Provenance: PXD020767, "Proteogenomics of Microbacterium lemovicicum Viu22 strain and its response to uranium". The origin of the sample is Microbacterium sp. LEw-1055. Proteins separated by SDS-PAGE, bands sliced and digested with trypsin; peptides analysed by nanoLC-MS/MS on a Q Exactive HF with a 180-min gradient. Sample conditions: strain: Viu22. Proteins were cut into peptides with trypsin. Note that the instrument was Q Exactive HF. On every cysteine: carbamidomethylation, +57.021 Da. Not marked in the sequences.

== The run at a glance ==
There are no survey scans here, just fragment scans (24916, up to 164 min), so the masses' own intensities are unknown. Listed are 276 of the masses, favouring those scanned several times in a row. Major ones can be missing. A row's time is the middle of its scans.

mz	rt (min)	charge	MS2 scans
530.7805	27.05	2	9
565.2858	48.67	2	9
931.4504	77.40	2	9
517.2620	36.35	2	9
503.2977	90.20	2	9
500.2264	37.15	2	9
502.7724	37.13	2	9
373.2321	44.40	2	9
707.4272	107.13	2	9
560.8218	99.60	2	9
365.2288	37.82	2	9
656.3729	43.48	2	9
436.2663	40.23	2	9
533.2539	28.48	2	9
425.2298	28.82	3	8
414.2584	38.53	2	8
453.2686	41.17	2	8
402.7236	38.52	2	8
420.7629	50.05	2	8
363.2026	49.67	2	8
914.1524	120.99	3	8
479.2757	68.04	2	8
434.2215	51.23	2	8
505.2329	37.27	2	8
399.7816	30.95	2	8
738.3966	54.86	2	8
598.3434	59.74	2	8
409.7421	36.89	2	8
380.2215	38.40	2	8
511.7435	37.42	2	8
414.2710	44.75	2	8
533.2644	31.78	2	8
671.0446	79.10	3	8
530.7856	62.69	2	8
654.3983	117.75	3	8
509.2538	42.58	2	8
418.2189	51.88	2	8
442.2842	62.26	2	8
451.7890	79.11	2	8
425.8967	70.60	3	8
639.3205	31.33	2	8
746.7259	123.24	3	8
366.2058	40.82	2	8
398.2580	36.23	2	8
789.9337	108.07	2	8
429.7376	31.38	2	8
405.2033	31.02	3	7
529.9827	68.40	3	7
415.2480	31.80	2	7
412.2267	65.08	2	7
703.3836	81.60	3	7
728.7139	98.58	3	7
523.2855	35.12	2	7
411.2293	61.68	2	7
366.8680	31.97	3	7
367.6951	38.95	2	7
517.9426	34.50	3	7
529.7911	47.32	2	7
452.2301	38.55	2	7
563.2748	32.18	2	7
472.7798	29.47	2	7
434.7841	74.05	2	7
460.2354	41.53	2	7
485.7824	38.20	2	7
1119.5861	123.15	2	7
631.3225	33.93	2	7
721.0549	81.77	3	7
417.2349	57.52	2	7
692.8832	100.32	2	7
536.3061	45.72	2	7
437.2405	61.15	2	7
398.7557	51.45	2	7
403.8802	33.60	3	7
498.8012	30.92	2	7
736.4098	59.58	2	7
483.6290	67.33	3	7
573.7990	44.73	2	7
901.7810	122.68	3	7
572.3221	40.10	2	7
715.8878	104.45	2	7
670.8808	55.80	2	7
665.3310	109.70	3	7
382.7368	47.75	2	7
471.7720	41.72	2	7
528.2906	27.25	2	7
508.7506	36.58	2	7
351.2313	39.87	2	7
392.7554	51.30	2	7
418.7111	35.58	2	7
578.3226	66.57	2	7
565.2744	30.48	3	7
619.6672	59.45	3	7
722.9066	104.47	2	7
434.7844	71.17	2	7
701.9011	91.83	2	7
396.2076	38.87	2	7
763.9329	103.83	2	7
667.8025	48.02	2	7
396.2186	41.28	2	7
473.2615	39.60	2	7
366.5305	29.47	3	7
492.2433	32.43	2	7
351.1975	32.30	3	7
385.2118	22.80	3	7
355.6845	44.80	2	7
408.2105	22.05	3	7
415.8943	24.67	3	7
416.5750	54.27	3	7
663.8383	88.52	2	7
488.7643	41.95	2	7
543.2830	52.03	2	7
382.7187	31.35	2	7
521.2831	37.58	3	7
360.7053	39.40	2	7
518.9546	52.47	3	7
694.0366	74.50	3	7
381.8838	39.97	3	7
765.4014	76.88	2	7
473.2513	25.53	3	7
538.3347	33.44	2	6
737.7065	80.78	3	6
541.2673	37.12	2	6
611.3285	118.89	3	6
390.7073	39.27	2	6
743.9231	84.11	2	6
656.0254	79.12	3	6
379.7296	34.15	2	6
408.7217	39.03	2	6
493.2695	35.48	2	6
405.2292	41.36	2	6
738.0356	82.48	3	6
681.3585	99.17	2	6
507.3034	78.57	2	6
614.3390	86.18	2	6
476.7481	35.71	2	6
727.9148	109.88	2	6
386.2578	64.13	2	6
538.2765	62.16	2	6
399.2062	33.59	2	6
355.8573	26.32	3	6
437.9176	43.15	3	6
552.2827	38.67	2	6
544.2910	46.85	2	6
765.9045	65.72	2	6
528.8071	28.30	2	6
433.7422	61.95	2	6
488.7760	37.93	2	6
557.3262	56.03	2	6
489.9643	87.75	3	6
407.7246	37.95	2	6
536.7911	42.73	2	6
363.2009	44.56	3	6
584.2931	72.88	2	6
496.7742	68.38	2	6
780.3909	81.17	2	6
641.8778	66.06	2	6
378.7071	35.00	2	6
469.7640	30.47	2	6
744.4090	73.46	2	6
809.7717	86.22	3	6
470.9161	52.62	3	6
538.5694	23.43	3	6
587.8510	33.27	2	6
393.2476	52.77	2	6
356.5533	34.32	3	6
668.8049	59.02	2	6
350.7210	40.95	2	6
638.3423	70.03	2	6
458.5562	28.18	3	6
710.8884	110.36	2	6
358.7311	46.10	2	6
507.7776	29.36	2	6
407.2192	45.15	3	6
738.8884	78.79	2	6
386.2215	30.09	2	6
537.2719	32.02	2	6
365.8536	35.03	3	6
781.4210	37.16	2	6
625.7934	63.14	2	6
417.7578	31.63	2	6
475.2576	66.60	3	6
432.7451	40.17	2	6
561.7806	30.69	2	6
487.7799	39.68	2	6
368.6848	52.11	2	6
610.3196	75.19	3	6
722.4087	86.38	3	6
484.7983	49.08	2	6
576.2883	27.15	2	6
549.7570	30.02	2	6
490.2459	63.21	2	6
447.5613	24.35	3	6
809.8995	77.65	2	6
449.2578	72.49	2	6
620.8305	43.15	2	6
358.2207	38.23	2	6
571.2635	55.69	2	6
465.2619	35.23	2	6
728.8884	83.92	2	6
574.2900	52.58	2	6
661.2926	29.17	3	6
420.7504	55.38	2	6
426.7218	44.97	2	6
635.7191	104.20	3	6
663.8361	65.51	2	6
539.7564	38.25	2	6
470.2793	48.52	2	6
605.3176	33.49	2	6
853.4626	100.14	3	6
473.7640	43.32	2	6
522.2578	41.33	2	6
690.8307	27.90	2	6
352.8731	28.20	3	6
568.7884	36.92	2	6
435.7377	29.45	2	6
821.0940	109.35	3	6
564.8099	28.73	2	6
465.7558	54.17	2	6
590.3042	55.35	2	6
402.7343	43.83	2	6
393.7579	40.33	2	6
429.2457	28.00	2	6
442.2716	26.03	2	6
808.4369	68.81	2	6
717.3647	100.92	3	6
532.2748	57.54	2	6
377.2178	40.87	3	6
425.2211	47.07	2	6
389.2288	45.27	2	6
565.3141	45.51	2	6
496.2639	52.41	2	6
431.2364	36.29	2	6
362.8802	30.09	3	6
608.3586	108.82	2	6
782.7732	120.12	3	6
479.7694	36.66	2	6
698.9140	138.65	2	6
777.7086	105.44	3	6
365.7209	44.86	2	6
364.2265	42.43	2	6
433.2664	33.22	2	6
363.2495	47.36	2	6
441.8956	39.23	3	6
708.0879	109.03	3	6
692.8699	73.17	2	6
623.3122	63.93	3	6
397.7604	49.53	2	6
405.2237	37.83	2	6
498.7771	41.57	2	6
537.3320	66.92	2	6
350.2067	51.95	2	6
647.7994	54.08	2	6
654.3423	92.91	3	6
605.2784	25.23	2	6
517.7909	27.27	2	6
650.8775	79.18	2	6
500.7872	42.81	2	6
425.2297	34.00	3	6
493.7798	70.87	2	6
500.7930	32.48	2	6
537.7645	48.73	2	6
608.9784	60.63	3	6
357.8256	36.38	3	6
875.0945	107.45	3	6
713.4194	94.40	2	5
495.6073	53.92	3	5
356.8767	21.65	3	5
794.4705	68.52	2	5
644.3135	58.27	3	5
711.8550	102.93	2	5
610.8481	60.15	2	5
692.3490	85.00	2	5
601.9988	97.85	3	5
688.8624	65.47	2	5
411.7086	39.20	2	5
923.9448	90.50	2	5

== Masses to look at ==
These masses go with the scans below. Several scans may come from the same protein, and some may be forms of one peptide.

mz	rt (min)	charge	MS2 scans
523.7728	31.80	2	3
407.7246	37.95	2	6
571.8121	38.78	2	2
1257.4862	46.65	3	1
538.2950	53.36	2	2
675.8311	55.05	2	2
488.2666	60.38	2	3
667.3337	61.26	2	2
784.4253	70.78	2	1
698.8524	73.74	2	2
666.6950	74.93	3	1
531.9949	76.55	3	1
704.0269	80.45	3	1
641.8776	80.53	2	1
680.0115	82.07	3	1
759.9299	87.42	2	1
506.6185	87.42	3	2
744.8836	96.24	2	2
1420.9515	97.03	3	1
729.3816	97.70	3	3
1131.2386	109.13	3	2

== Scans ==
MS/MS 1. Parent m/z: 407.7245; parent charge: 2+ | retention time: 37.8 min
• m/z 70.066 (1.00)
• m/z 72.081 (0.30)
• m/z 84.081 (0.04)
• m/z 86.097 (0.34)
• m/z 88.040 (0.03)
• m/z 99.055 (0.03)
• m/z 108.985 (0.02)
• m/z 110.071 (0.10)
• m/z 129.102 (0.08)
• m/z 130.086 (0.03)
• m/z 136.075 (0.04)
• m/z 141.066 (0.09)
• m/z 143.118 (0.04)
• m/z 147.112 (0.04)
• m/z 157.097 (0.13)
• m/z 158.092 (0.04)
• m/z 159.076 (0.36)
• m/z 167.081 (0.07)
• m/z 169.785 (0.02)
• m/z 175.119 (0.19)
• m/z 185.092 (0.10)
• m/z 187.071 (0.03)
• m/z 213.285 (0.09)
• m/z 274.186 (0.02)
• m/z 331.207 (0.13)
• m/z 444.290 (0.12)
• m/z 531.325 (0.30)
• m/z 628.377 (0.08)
Ion assignments: y1 +R 175.12, y2 +V 274.19, y3 +G 331.21, y4 +I 444.29, y5 +S 531.33, y6 +P 628.38, b2 +DA 187.07, y1-NH3 158.09, a1 88.04, a2 159.08, int(GV-CO) 129.10, int(GV) 157.10, int(PS-H2O) 167.08, int(PS) 185.09, immonium P 70.07, immonium V 72.08, immonium L/I 86.10
Suggested sequence: DAPSIGVR
ID confidence: very high

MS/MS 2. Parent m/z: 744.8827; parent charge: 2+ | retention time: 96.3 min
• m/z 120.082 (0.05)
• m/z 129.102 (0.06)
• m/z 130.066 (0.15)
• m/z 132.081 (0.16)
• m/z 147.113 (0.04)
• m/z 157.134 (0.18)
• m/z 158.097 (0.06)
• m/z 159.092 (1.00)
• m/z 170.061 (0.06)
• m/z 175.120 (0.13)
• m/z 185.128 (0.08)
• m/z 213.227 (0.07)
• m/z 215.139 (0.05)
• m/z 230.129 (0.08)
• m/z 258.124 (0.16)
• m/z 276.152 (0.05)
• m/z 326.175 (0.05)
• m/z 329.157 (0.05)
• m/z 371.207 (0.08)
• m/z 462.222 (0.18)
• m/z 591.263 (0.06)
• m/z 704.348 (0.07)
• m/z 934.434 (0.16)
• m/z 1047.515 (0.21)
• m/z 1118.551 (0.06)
Ion assignments: y1 +K 147.11, y2 +E 276.15, y4 +GE 462.22, y5 +E 591.26, y6 +L 704.35, y8 +TE 934.43, y9 +L 1047.52, y10 +A 1118.55, b2 +LA 185.13, b3 +W 371.21, y1-H2O 129.10, a2 157.13, int(LT) 215.14, int(AW-CO) 230.13, int(AW) 258.12, int(AWA) 329.16, immonium W 159.09
Suggested sequence: LAWALTELEGEEK
ID confidence: very high

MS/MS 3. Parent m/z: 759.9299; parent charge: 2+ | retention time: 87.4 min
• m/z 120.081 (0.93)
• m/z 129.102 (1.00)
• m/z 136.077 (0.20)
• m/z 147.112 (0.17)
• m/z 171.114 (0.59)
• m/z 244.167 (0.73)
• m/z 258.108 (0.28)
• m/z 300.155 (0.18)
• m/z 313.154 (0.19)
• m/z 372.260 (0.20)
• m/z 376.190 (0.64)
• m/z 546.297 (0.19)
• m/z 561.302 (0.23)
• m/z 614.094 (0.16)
Ion assignments: y1 +K 147.11, y2 +P 244.17, y3 +K 372.26, b2 +IG 171.11, b3 +E 300.16, y1-H2O 129.10, int(GEA) 258.11, immonium F 120.08
Suggested sequence: IGEAMDFVLAVKPK with an M+1 precursor
ID confidence: moderate

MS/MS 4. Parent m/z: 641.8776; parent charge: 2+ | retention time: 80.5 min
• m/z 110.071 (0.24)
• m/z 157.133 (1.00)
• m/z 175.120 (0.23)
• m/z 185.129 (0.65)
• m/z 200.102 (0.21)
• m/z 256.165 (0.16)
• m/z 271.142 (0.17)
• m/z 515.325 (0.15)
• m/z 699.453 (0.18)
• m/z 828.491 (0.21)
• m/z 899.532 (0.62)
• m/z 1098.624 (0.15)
Ion assignments: y1 +R 175.12, y5 515.33, y7 +AL 699.45, y8 +E 828.49, y9 +A 899.53, y11 +AQ 1098.62, b2 +AI 185.13, b3 +A 256.17, a2 157.13, int(AQ) 200.10, int(AQA) 271.14
Suggested sequence: AIAQAEALVLGAR
ID confidence: very high

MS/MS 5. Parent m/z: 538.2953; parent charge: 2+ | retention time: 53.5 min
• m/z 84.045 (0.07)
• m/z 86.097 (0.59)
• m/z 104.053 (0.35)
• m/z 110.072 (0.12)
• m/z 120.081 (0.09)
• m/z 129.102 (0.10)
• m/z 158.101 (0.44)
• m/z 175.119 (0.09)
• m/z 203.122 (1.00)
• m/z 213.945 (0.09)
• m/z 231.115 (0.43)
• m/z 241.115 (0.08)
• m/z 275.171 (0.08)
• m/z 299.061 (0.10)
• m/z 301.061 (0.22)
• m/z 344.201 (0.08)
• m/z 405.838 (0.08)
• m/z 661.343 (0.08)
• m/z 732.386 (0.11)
Ion assignments: y2 +QK 275.17, y6 661.34, y7 +A 732.39, b2 +MV 231.12, b3 +L 344.20, y1-H2O 129.10, a2 203.12, immonium Q-NH3 84.05, immonium L/I 86.10, immonium M 104.05
Suggested sequence: MVLAGTDLQK
ID confidence: high

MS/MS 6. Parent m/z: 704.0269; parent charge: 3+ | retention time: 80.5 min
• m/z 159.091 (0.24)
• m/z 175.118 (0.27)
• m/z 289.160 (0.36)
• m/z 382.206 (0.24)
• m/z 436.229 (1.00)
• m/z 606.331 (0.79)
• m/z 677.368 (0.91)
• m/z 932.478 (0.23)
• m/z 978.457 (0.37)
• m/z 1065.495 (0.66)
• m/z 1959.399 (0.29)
Ion assignments: y1 +R 175.12, y3 +GG 289.16, y6 +GLF 606.33, y7 +A 677.37, y10 +GED 978.46, y11 +S 1065.50, b4 436.23
Suggested sequence: INAHGPLATGLSGEDAGLFGGR
ID confidence: high

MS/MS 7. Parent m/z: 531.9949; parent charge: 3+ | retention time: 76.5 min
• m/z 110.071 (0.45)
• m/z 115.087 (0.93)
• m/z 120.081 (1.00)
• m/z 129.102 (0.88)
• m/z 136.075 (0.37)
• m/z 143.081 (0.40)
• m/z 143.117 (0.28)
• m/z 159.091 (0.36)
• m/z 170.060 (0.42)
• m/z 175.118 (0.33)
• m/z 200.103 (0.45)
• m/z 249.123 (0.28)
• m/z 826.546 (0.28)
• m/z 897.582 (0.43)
Ion assignments: y7 826.55, y8 +A 897.58, b2 +AA 143.08, b3 +G 200.10, y1-H2O 129.10, a2 115.09
Suggested sequence: AAGADVVIAPTLVLRK
ID confidence: high

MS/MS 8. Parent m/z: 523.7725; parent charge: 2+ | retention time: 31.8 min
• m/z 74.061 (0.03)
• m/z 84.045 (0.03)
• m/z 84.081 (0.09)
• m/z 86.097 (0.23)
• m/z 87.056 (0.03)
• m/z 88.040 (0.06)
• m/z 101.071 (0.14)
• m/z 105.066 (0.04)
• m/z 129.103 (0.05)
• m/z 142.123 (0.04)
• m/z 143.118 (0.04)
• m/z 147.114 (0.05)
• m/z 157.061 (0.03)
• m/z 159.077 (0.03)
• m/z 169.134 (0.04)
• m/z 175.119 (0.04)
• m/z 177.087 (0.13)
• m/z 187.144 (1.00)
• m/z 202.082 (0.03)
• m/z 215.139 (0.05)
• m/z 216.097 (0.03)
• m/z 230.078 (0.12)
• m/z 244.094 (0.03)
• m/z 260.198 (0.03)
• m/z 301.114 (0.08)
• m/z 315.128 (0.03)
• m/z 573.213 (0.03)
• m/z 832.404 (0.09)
Ion assignments: y1 +K 147.11, y2 +L 260.20, y7 832.40, b2 +TI 215.14, y1-H2O 129.10, a1 74.06, a2 187.14, int(EN-CO) 216.10, int(EN) 244.09, int(AEN) 315.13, immonium E-H2O 84.05, immonium K-NH3 84.08, immonium L/I 86.10, immonium N 87.06
Suggested sequence: TIAENEELK
ID confidence: high

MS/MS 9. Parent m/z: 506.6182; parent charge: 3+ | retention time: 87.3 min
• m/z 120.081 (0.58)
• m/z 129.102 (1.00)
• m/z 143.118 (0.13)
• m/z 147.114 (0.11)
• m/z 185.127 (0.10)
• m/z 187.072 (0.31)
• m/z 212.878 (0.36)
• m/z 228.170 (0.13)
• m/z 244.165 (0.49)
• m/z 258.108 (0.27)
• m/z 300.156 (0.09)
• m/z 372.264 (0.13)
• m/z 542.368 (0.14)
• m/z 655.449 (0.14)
Ion assignments: y1 +K 147.11, y2 +P 244.17, y3 +K 372.26, y5 +AV 542.37, y6 +L 655.45, b3 +IGE 300.16, y1-H2O 129.10, a2 143.12, int(LA) 185.13, int(GE) 187.07, int(VK) 228.17, int(GEA) 258.11, immonium F 120.08
Suggested sequence: IGEAMDFVLAVKPK
ID confidence: high

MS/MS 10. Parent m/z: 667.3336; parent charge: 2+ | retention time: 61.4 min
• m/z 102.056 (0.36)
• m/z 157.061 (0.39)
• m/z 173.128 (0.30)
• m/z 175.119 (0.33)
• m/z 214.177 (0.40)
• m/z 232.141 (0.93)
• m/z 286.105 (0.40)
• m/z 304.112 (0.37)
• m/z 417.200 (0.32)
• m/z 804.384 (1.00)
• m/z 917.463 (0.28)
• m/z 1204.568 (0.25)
Ion assignments: y1 +R 175.12, y2 +G 232.14, y8 804.38, y9 +I 917.46, b3 +SSE 304.11, b4 +L 417.20, b2-H2O 157.06, b3-H2O 286.11, immonium E 102.06
Suggested sequence: SSELISEAVADGR
ID confidence: high

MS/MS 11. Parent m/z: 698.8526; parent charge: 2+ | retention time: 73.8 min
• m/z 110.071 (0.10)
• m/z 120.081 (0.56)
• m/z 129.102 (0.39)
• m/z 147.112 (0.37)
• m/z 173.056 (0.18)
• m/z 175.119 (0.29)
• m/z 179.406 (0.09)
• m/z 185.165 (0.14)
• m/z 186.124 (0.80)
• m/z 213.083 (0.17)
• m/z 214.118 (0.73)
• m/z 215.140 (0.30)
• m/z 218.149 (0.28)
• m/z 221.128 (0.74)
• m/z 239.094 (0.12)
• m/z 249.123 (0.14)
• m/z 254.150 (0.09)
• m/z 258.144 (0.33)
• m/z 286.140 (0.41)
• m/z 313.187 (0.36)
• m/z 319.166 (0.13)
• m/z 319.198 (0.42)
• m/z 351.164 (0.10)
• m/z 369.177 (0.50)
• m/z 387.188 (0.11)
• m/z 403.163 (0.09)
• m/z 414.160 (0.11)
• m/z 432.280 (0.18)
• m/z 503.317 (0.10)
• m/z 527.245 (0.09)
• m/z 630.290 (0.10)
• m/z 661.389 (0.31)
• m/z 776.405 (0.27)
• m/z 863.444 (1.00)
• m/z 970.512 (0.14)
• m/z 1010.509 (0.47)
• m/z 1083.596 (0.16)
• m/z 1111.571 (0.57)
Ion assignments: y1 +K 147.11, y2 +A 218.15, y3 +T 319.20, y4 +L 432.28, y5 +A 503.32, y7 +GT 661.39, y8 +D 776.41, y9 +S 863.44, y10 +F 1010.51, y11 +T 1111.57, b2 +DG 173.06, b3 +I 286.14, b4 +T 387.19, y1-H2O 129.10, b4-H2O 369.18, a3 258.14, int(IT) 215.14, int(TF-CO) 221.13, int(TF) 249.12, immonium F 120.08
Suggested sequence: DGITFSDGTALTAK
ID confidence: very high

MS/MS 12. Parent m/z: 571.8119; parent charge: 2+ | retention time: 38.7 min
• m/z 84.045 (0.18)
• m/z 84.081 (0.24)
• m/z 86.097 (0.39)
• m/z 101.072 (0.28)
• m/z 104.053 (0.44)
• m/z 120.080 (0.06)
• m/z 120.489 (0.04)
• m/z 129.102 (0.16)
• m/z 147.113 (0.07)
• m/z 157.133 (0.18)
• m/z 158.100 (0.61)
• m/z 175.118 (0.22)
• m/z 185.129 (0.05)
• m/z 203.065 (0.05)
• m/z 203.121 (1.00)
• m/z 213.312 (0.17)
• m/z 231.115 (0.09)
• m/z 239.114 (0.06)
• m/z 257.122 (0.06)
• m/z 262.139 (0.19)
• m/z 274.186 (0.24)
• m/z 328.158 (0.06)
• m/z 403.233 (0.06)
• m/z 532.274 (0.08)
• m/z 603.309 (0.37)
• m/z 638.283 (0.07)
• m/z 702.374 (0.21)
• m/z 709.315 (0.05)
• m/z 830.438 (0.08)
Ion assignments: y1 +R 175.12, y2 +V 274.19, y3 +E 403.23, y4 +E 532.27, y5 +A 603.31, y6 +V 702.37, y7 +Q 830.44, b2 +LA 185.13, a2 157.13, immonium E-H2O 84.05, immonium L/I 86.10, immonium Q 101.07
Suggested sequence: LAQQVAEEVR
ID confidence: very high

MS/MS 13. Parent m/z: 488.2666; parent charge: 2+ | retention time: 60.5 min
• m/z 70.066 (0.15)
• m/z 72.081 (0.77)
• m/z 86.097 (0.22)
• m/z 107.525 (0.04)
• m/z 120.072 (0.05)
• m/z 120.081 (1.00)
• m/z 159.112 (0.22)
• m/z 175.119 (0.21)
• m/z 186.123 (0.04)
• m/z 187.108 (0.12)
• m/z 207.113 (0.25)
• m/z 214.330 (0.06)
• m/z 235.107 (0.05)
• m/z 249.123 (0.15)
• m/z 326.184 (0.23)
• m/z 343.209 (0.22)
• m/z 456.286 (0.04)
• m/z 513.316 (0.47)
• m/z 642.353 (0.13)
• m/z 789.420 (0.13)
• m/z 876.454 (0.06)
Ion assignments: y1 +R 175.12, y3 +PA 343.21, y4 +L 456.29, y5 +G 513.32, y6 +E 642.35, y7 +F 789.42, y8 +S 876.45, b2 +VS 187.11, y3-NH3 326.18, a2 159.11, int(SF-CO) 207.11, int(SF) 235.11, immonium P 70.07, immonium V 72.08, immonium L/I 86.10, immonium F 120.08
Suggested sequence: VSFEGLPAR
ID confidence: very high

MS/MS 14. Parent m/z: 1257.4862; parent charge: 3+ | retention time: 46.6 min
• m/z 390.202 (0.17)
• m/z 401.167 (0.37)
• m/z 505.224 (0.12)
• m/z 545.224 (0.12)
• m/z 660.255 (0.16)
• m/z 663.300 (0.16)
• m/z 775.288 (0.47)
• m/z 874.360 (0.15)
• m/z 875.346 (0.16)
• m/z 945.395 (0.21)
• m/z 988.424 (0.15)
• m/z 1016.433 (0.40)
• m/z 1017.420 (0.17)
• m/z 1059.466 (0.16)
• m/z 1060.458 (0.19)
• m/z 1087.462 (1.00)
Ion assignments: y4 390.20, y5 +D 505.22, y7 +AS 663.30, b5 545.22, b6 +D 660.26, b7 +D 775.29, b8 +V 874.36, b9 +A 945.40, b10 +A 1016.43, b11 +A 1087.46, y9-H2O 875.35, int(DDVA) 401.17
Suggested sequence: SRDADDDVAAAPTSDVANDASDDDGSDDNDDASDGDAK
ID confidence: high

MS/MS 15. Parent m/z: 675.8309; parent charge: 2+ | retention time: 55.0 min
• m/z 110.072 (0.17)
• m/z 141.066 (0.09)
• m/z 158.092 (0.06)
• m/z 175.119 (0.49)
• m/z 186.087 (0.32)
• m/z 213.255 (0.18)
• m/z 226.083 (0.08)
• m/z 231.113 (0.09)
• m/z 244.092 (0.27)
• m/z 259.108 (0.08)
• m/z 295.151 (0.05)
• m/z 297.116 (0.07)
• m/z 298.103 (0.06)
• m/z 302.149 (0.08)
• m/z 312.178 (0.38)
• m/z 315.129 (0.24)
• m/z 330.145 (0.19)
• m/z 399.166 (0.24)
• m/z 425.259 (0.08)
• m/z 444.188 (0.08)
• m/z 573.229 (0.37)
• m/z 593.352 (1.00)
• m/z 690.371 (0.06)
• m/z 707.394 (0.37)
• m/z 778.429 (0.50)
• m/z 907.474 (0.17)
Ion assignments: y1 +R 175.12, y2 +H 312.18, y3 +I 425.26, y5 +PA 593.35, y6 +N 707.39, y7 +A 778.43, y8 +E 907.47, b2 +[-17.0265]-QF 259.11, b3 +A 330.15, b4 +N 444.19, b5 +E 573.23, y1-NH3 158.09, y2-NH3 295.15, y6-NH3 690.37, a2 231.11, a3 302.15, int(AN) 186.09, int(NE-H2O) 226.08, int(NE) 244.09, int(ANE) 315.13, immonium H 110.07
Suggested sequence: [-17.0265]-QFANEANPAIHR
ID confidence: very high

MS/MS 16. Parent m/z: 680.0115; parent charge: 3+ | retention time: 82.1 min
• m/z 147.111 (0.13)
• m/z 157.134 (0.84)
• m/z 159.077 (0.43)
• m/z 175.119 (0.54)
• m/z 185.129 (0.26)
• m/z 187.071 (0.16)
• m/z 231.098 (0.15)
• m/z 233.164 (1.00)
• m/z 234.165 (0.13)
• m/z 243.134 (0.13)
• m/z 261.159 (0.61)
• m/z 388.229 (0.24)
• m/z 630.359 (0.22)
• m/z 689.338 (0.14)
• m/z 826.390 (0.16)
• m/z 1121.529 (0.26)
Ion assignments: y1 +R 175.12, y3 +NV 388.23, y5 +WD 689.34, y6 +H 826.39, y9 +ASH 1121.53, b2 +IF 261.16, a2 233.16, int(AL-CO) 157.13, int(AS) 159.08, int(AL) 185.13, int(ET) 231.10, int(LE) 243.13, a2 isotope 234.17
Suggested sequence: IFALETEIASHHWDNVR
ID confidence: high

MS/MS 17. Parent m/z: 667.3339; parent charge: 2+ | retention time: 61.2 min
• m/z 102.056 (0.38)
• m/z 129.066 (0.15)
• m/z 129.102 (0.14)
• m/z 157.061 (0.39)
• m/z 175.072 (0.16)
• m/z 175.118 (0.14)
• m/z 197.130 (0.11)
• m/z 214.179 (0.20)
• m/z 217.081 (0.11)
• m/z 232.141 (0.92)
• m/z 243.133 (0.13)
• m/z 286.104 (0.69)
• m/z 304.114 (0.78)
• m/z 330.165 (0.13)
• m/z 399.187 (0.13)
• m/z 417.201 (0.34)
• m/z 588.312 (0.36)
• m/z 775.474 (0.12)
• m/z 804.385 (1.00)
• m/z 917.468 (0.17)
The same precursor as scan 10 and at about the same time. Shared peaks include scan 10's b3, b4, y1, y2, y8 and y9.
Ion assignments: y1 +R 175.12, y2 +G 232.14, y6 588.31, y8 +SE 804.39, y9 +I 917.47, b2 +SS 175.07, b3 +E 304.11, b4 +L 417.20, b2-H2O 157.06, b3-H2O 286.10, b4-H2O 399.19, int(SE) 217.08, int(EL) 243.13, int(SEL) 330.17, immonium E 102.06
Suggested sequence: SSELISEAVADGR
ID confidence: very high

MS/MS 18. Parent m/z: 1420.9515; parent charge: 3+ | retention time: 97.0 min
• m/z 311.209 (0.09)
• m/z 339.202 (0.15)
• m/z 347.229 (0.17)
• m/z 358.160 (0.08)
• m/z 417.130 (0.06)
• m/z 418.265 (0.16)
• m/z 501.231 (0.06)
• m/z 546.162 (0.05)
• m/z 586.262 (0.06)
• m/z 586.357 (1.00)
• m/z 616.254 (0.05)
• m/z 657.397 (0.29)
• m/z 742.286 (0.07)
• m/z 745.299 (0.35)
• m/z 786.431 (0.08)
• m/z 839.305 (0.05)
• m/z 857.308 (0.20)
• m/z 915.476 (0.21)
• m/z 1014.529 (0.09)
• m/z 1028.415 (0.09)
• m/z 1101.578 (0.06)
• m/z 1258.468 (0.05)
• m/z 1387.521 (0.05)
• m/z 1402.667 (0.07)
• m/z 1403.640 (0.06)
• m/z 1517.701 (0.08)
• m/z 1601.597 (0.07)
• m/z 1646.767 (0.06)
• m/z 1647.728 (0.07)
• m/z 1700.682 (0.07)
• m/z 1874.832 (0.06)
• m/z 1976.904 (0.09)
Ion assignments: y3 +VTK 347.23, y4 +A 418.27, y6 +PA 586.36, y7 +A 657.40, y8 +E 786.43, y9 +E 915.48, y10 +V 1014.53, y11 +S 1101.58, y14 +GDE 1402.67, y15 +D 1517.70, y16 +E 1646.77, y18 +DL 1874.83, b5 501.23, b6 +D 616.25, b7 +E 745.30, b10 +PGE 1028.42, b12 +DD 1258.47, b13 +E 1387.52, b15 +VD 1601.60, b16 +V 1700.68, int(PAAV) 339.20, int(VEE) 358.16
Suggested sequence: AKADDDEPGEDDEVDVEELDVTDLEDGDESVEEAPAAVTK
ID confidence: very high

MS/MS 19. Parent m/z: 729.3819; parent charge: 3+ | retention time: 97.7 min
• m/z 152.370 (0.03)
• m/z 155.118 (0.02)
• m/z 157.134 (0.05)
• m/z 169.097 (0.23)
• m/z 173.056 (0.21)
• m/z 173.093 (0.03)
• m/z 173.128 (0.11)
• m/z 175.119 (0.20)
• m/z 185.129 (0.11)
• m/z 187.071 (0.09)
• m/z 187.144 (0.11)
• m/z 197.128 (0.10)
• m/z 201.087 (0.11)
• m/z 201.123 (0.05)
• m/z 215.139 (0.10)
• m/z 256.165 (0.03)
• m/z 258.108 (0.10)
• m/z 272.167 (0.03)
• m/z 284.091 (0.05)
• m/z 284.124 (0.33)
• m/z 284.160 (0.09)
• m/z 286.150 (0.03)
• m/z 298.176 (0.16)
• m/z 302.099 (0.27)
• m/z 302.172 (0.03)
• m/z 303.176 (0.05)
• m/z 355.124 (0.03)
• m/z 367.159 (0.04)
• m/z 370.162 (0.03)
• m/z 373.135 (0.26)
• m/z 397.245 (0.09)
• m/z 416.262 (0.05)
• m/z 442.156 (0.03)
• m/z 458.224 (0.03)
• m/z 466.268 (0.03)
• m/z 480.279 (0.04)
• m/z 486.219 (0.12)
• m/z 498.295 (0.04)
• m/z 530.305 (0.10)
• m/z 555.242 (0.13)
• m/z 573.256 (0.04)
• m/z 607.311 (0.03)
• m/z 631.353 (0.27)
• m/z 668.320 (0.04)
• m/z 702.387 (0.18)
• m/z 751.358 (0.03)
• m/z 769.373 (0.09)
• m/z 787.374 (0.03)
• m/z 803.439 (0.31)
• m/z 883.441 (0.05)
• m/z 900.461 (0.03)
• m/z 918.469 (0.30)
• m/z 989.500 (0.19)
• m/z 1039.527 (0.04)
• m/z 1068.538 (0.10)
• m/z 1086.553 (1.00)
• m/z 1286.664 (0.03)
Ion assignments: y1 +R 175.12, y2 +Q 303.18, y3 +I 416.26, y4 +N 530.31, y5 +T 631.35, y6 +A 702.39, y7 +T 803.44, y8 +D 918.47, y9 +A 989.50, y10 +P 1086.55, y12 +TV 1286.66, b2 +DG 173.06, b3 +E 302.10, b4 +A 373.14, b5 +L 486.22, b6 +S 573.26, b8 +LT 787.37, b9 +I 900.46, y2-NH3 286.15, y10-H2O 1068.54, b3-H2O 284.09, b4-H2O 355.12, b6-H2O 555.24, b7-H2O 668.32, b8-H2O 769.37, a5 458.22, int(AL-CO) 157.13, int(PA) 169.10, int(TA) 173.09, int(LS-CO) 173.13, int(AL) 185.13, int(GE) 187.07, int(LT-CO) 187.14, int(VP) 197.13, int(EA) 201.09, int(LS) 201.12, int(LT) 215.14, int(GEA) 258.11, int(PAD) 284.12, int(SLT-H2O) 284.16, int(TVP) 298.18, int(SLT) 302.17
Suggested sequence: DGEALSLTITVPADTATNIQR
ID confidence: very high

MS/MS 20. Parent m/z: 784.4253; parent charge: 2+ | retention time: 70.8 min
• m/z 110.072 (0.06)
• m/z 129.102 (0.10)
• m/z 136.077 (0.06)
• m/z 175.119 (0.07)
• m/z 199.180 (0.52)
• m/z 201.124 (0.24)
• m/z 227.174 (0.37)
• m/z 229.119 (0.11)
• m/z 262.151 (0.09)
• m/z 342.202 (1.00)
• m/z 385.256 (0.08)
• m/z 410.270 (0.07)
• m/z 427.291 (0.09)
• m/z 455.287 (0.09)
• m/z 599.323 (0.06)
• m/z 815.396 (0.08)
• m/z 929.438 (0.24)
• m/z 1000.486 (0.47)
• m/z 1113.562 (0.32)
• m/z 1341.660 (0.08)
Ion assignments: y1 +R 175.12, y2 +S 262.15, y5 +HTV 599.32, y7 +SE 815.40, y8 +N 929.44, y9 +A 1000.49, y10 +L 1113.56, y12 +DI 1341.66, b2 +LL 227.17, b3 +D 342.20, b4 +I 455.29, a2 199.18, a4 427.29, int(TV) 201.12, int(LD) 229.12, immonium H 110.07
Suggested sequence: LLDILANSEHTVSR
ID confidence: very high

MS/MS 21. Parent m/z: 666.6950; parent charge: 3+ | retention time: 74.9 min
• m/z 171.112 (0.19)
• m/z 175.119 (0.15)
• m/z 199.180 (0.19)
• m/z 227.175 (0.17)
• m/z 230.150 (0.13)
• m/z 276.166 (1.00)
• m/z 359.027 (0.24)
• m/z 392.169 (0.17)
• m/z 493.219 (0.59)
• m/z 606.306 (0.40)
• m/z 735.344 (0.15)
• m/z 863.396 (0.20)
Ion assignments: y1 +R 175.12, y3 +GC 392.17, y4 +T 493.22, y5 +I 606.31, y6 +E 735.34, y7 +Q 863.40, b2 +IL 227.18, a2 199.18
Suggested sequence: ILLKGDLPSPTQEITGCR
ID confidence: high

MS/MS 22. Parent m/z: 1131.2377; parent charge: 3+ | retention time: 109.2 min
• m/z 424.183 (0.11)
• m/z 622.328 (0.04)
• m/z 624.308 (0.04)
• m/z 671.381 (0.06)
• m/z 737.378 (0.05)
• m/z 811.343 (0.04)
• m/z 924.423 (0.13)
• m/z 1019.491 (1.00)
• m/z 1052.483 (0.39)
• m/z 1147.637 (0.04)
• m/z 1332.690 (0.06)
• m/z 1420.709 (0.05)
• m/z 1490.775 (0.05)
Ion assignments: y5 622.33, y9 1019.49, y12 +SLI 1332.69, y14 +AS 1490.78, b7 811.34, b8 +I 924.42, b9 +Q 1052.48, y14-NH3++ 737.38, int(PGPGD) 424.18
Suggested sequence: MANLDHEIQPGPGDTVILASSLIPGNENAVYR
ID confidence: low

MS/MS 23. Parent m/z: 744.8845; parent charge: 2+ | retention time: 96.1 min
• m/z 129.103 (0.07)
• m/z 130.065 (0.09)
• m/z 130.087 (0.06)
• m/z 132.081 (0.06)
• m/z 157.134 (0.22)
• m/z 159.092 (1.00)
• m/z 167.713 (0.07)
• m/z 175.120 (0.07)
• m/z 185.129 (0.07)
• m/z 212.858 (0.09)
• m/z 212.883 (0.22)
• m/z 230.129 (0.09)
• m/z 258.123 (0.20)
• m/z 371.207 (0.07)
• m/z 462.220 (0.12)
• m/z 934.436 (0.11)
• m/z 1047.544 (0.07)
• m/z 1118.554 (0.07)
The same precursor as scan 2 and at about the same time. The peaks in common include that scan's b2, b3, y4, y8 and y10.
Ion assignments: y4 462.22, y8 934.44, y10 +AL 1118.55, b2 +LA 185.13, b3 +W 371.21, y1-H2O 129.10, y1-NH3 130.09, a2 157.13, int(AW-CO) 230.13, int(AW) 258.12, immonium W 159.09
Suggested sequence: LAWALTELEGEEK
ID confidence: high

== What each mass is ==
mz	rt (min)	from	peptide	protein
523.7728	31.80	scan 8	TIAENEELK	Cell wall synthesis protein Wag31 (A0A147F7U2)
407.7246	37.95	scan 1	DAPSIGVR	-
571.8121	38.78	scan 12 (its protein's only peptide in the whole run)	LAQQVAEEVR	Chromosome partitioning protein (A0A2T7WTG1) (rests on one peptide)
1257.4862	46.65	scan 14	SRDADDDVAAAPTSDVANDASDDDGSDDNDDASDGDAK	-
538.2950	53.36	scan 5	MVLAGTDLQK	-
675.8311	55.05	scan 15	[-17.0265]-QFANEANPAIHR	-
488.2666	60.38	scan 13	VSFEGLPAR	-
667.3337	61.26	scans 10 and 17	SSELISEAVADGR	-
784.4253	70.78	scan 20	LLDILANSEHTVSR	-
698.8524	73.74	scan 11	DGITFSDGTALTAK	-
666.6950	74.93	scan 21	ILLKGDLPSPTQEITGCR	-
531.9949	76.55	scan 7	AAGADVVIAPTLVLRK	-
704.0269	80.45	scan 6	INAHGPLATGLSGEDAGLFGGR	-
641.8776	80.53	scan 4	AIAQAEALVLGAR	-
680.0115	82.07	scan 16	IFALETEIASHHWDNVR	-
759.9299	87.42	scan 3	IGEAMDFVLAVKPK with an M+1 precursor (uncertain)	-
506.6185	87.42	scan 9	IGEAMDFVLAVKPK	-
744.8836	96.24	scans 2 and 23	LAWALTELEGEEK	-
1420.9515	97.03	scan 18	AKADDDEPGEDDEVDVEELDVTDLEDGDESVEEAPAAVTK	-
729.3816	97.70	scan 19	DGEALSLTITVPADTATNIQR	-
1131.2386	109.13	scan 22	MANLDHEIQPGPGDTVILASSLIPGNENAVYR (uncertain)	-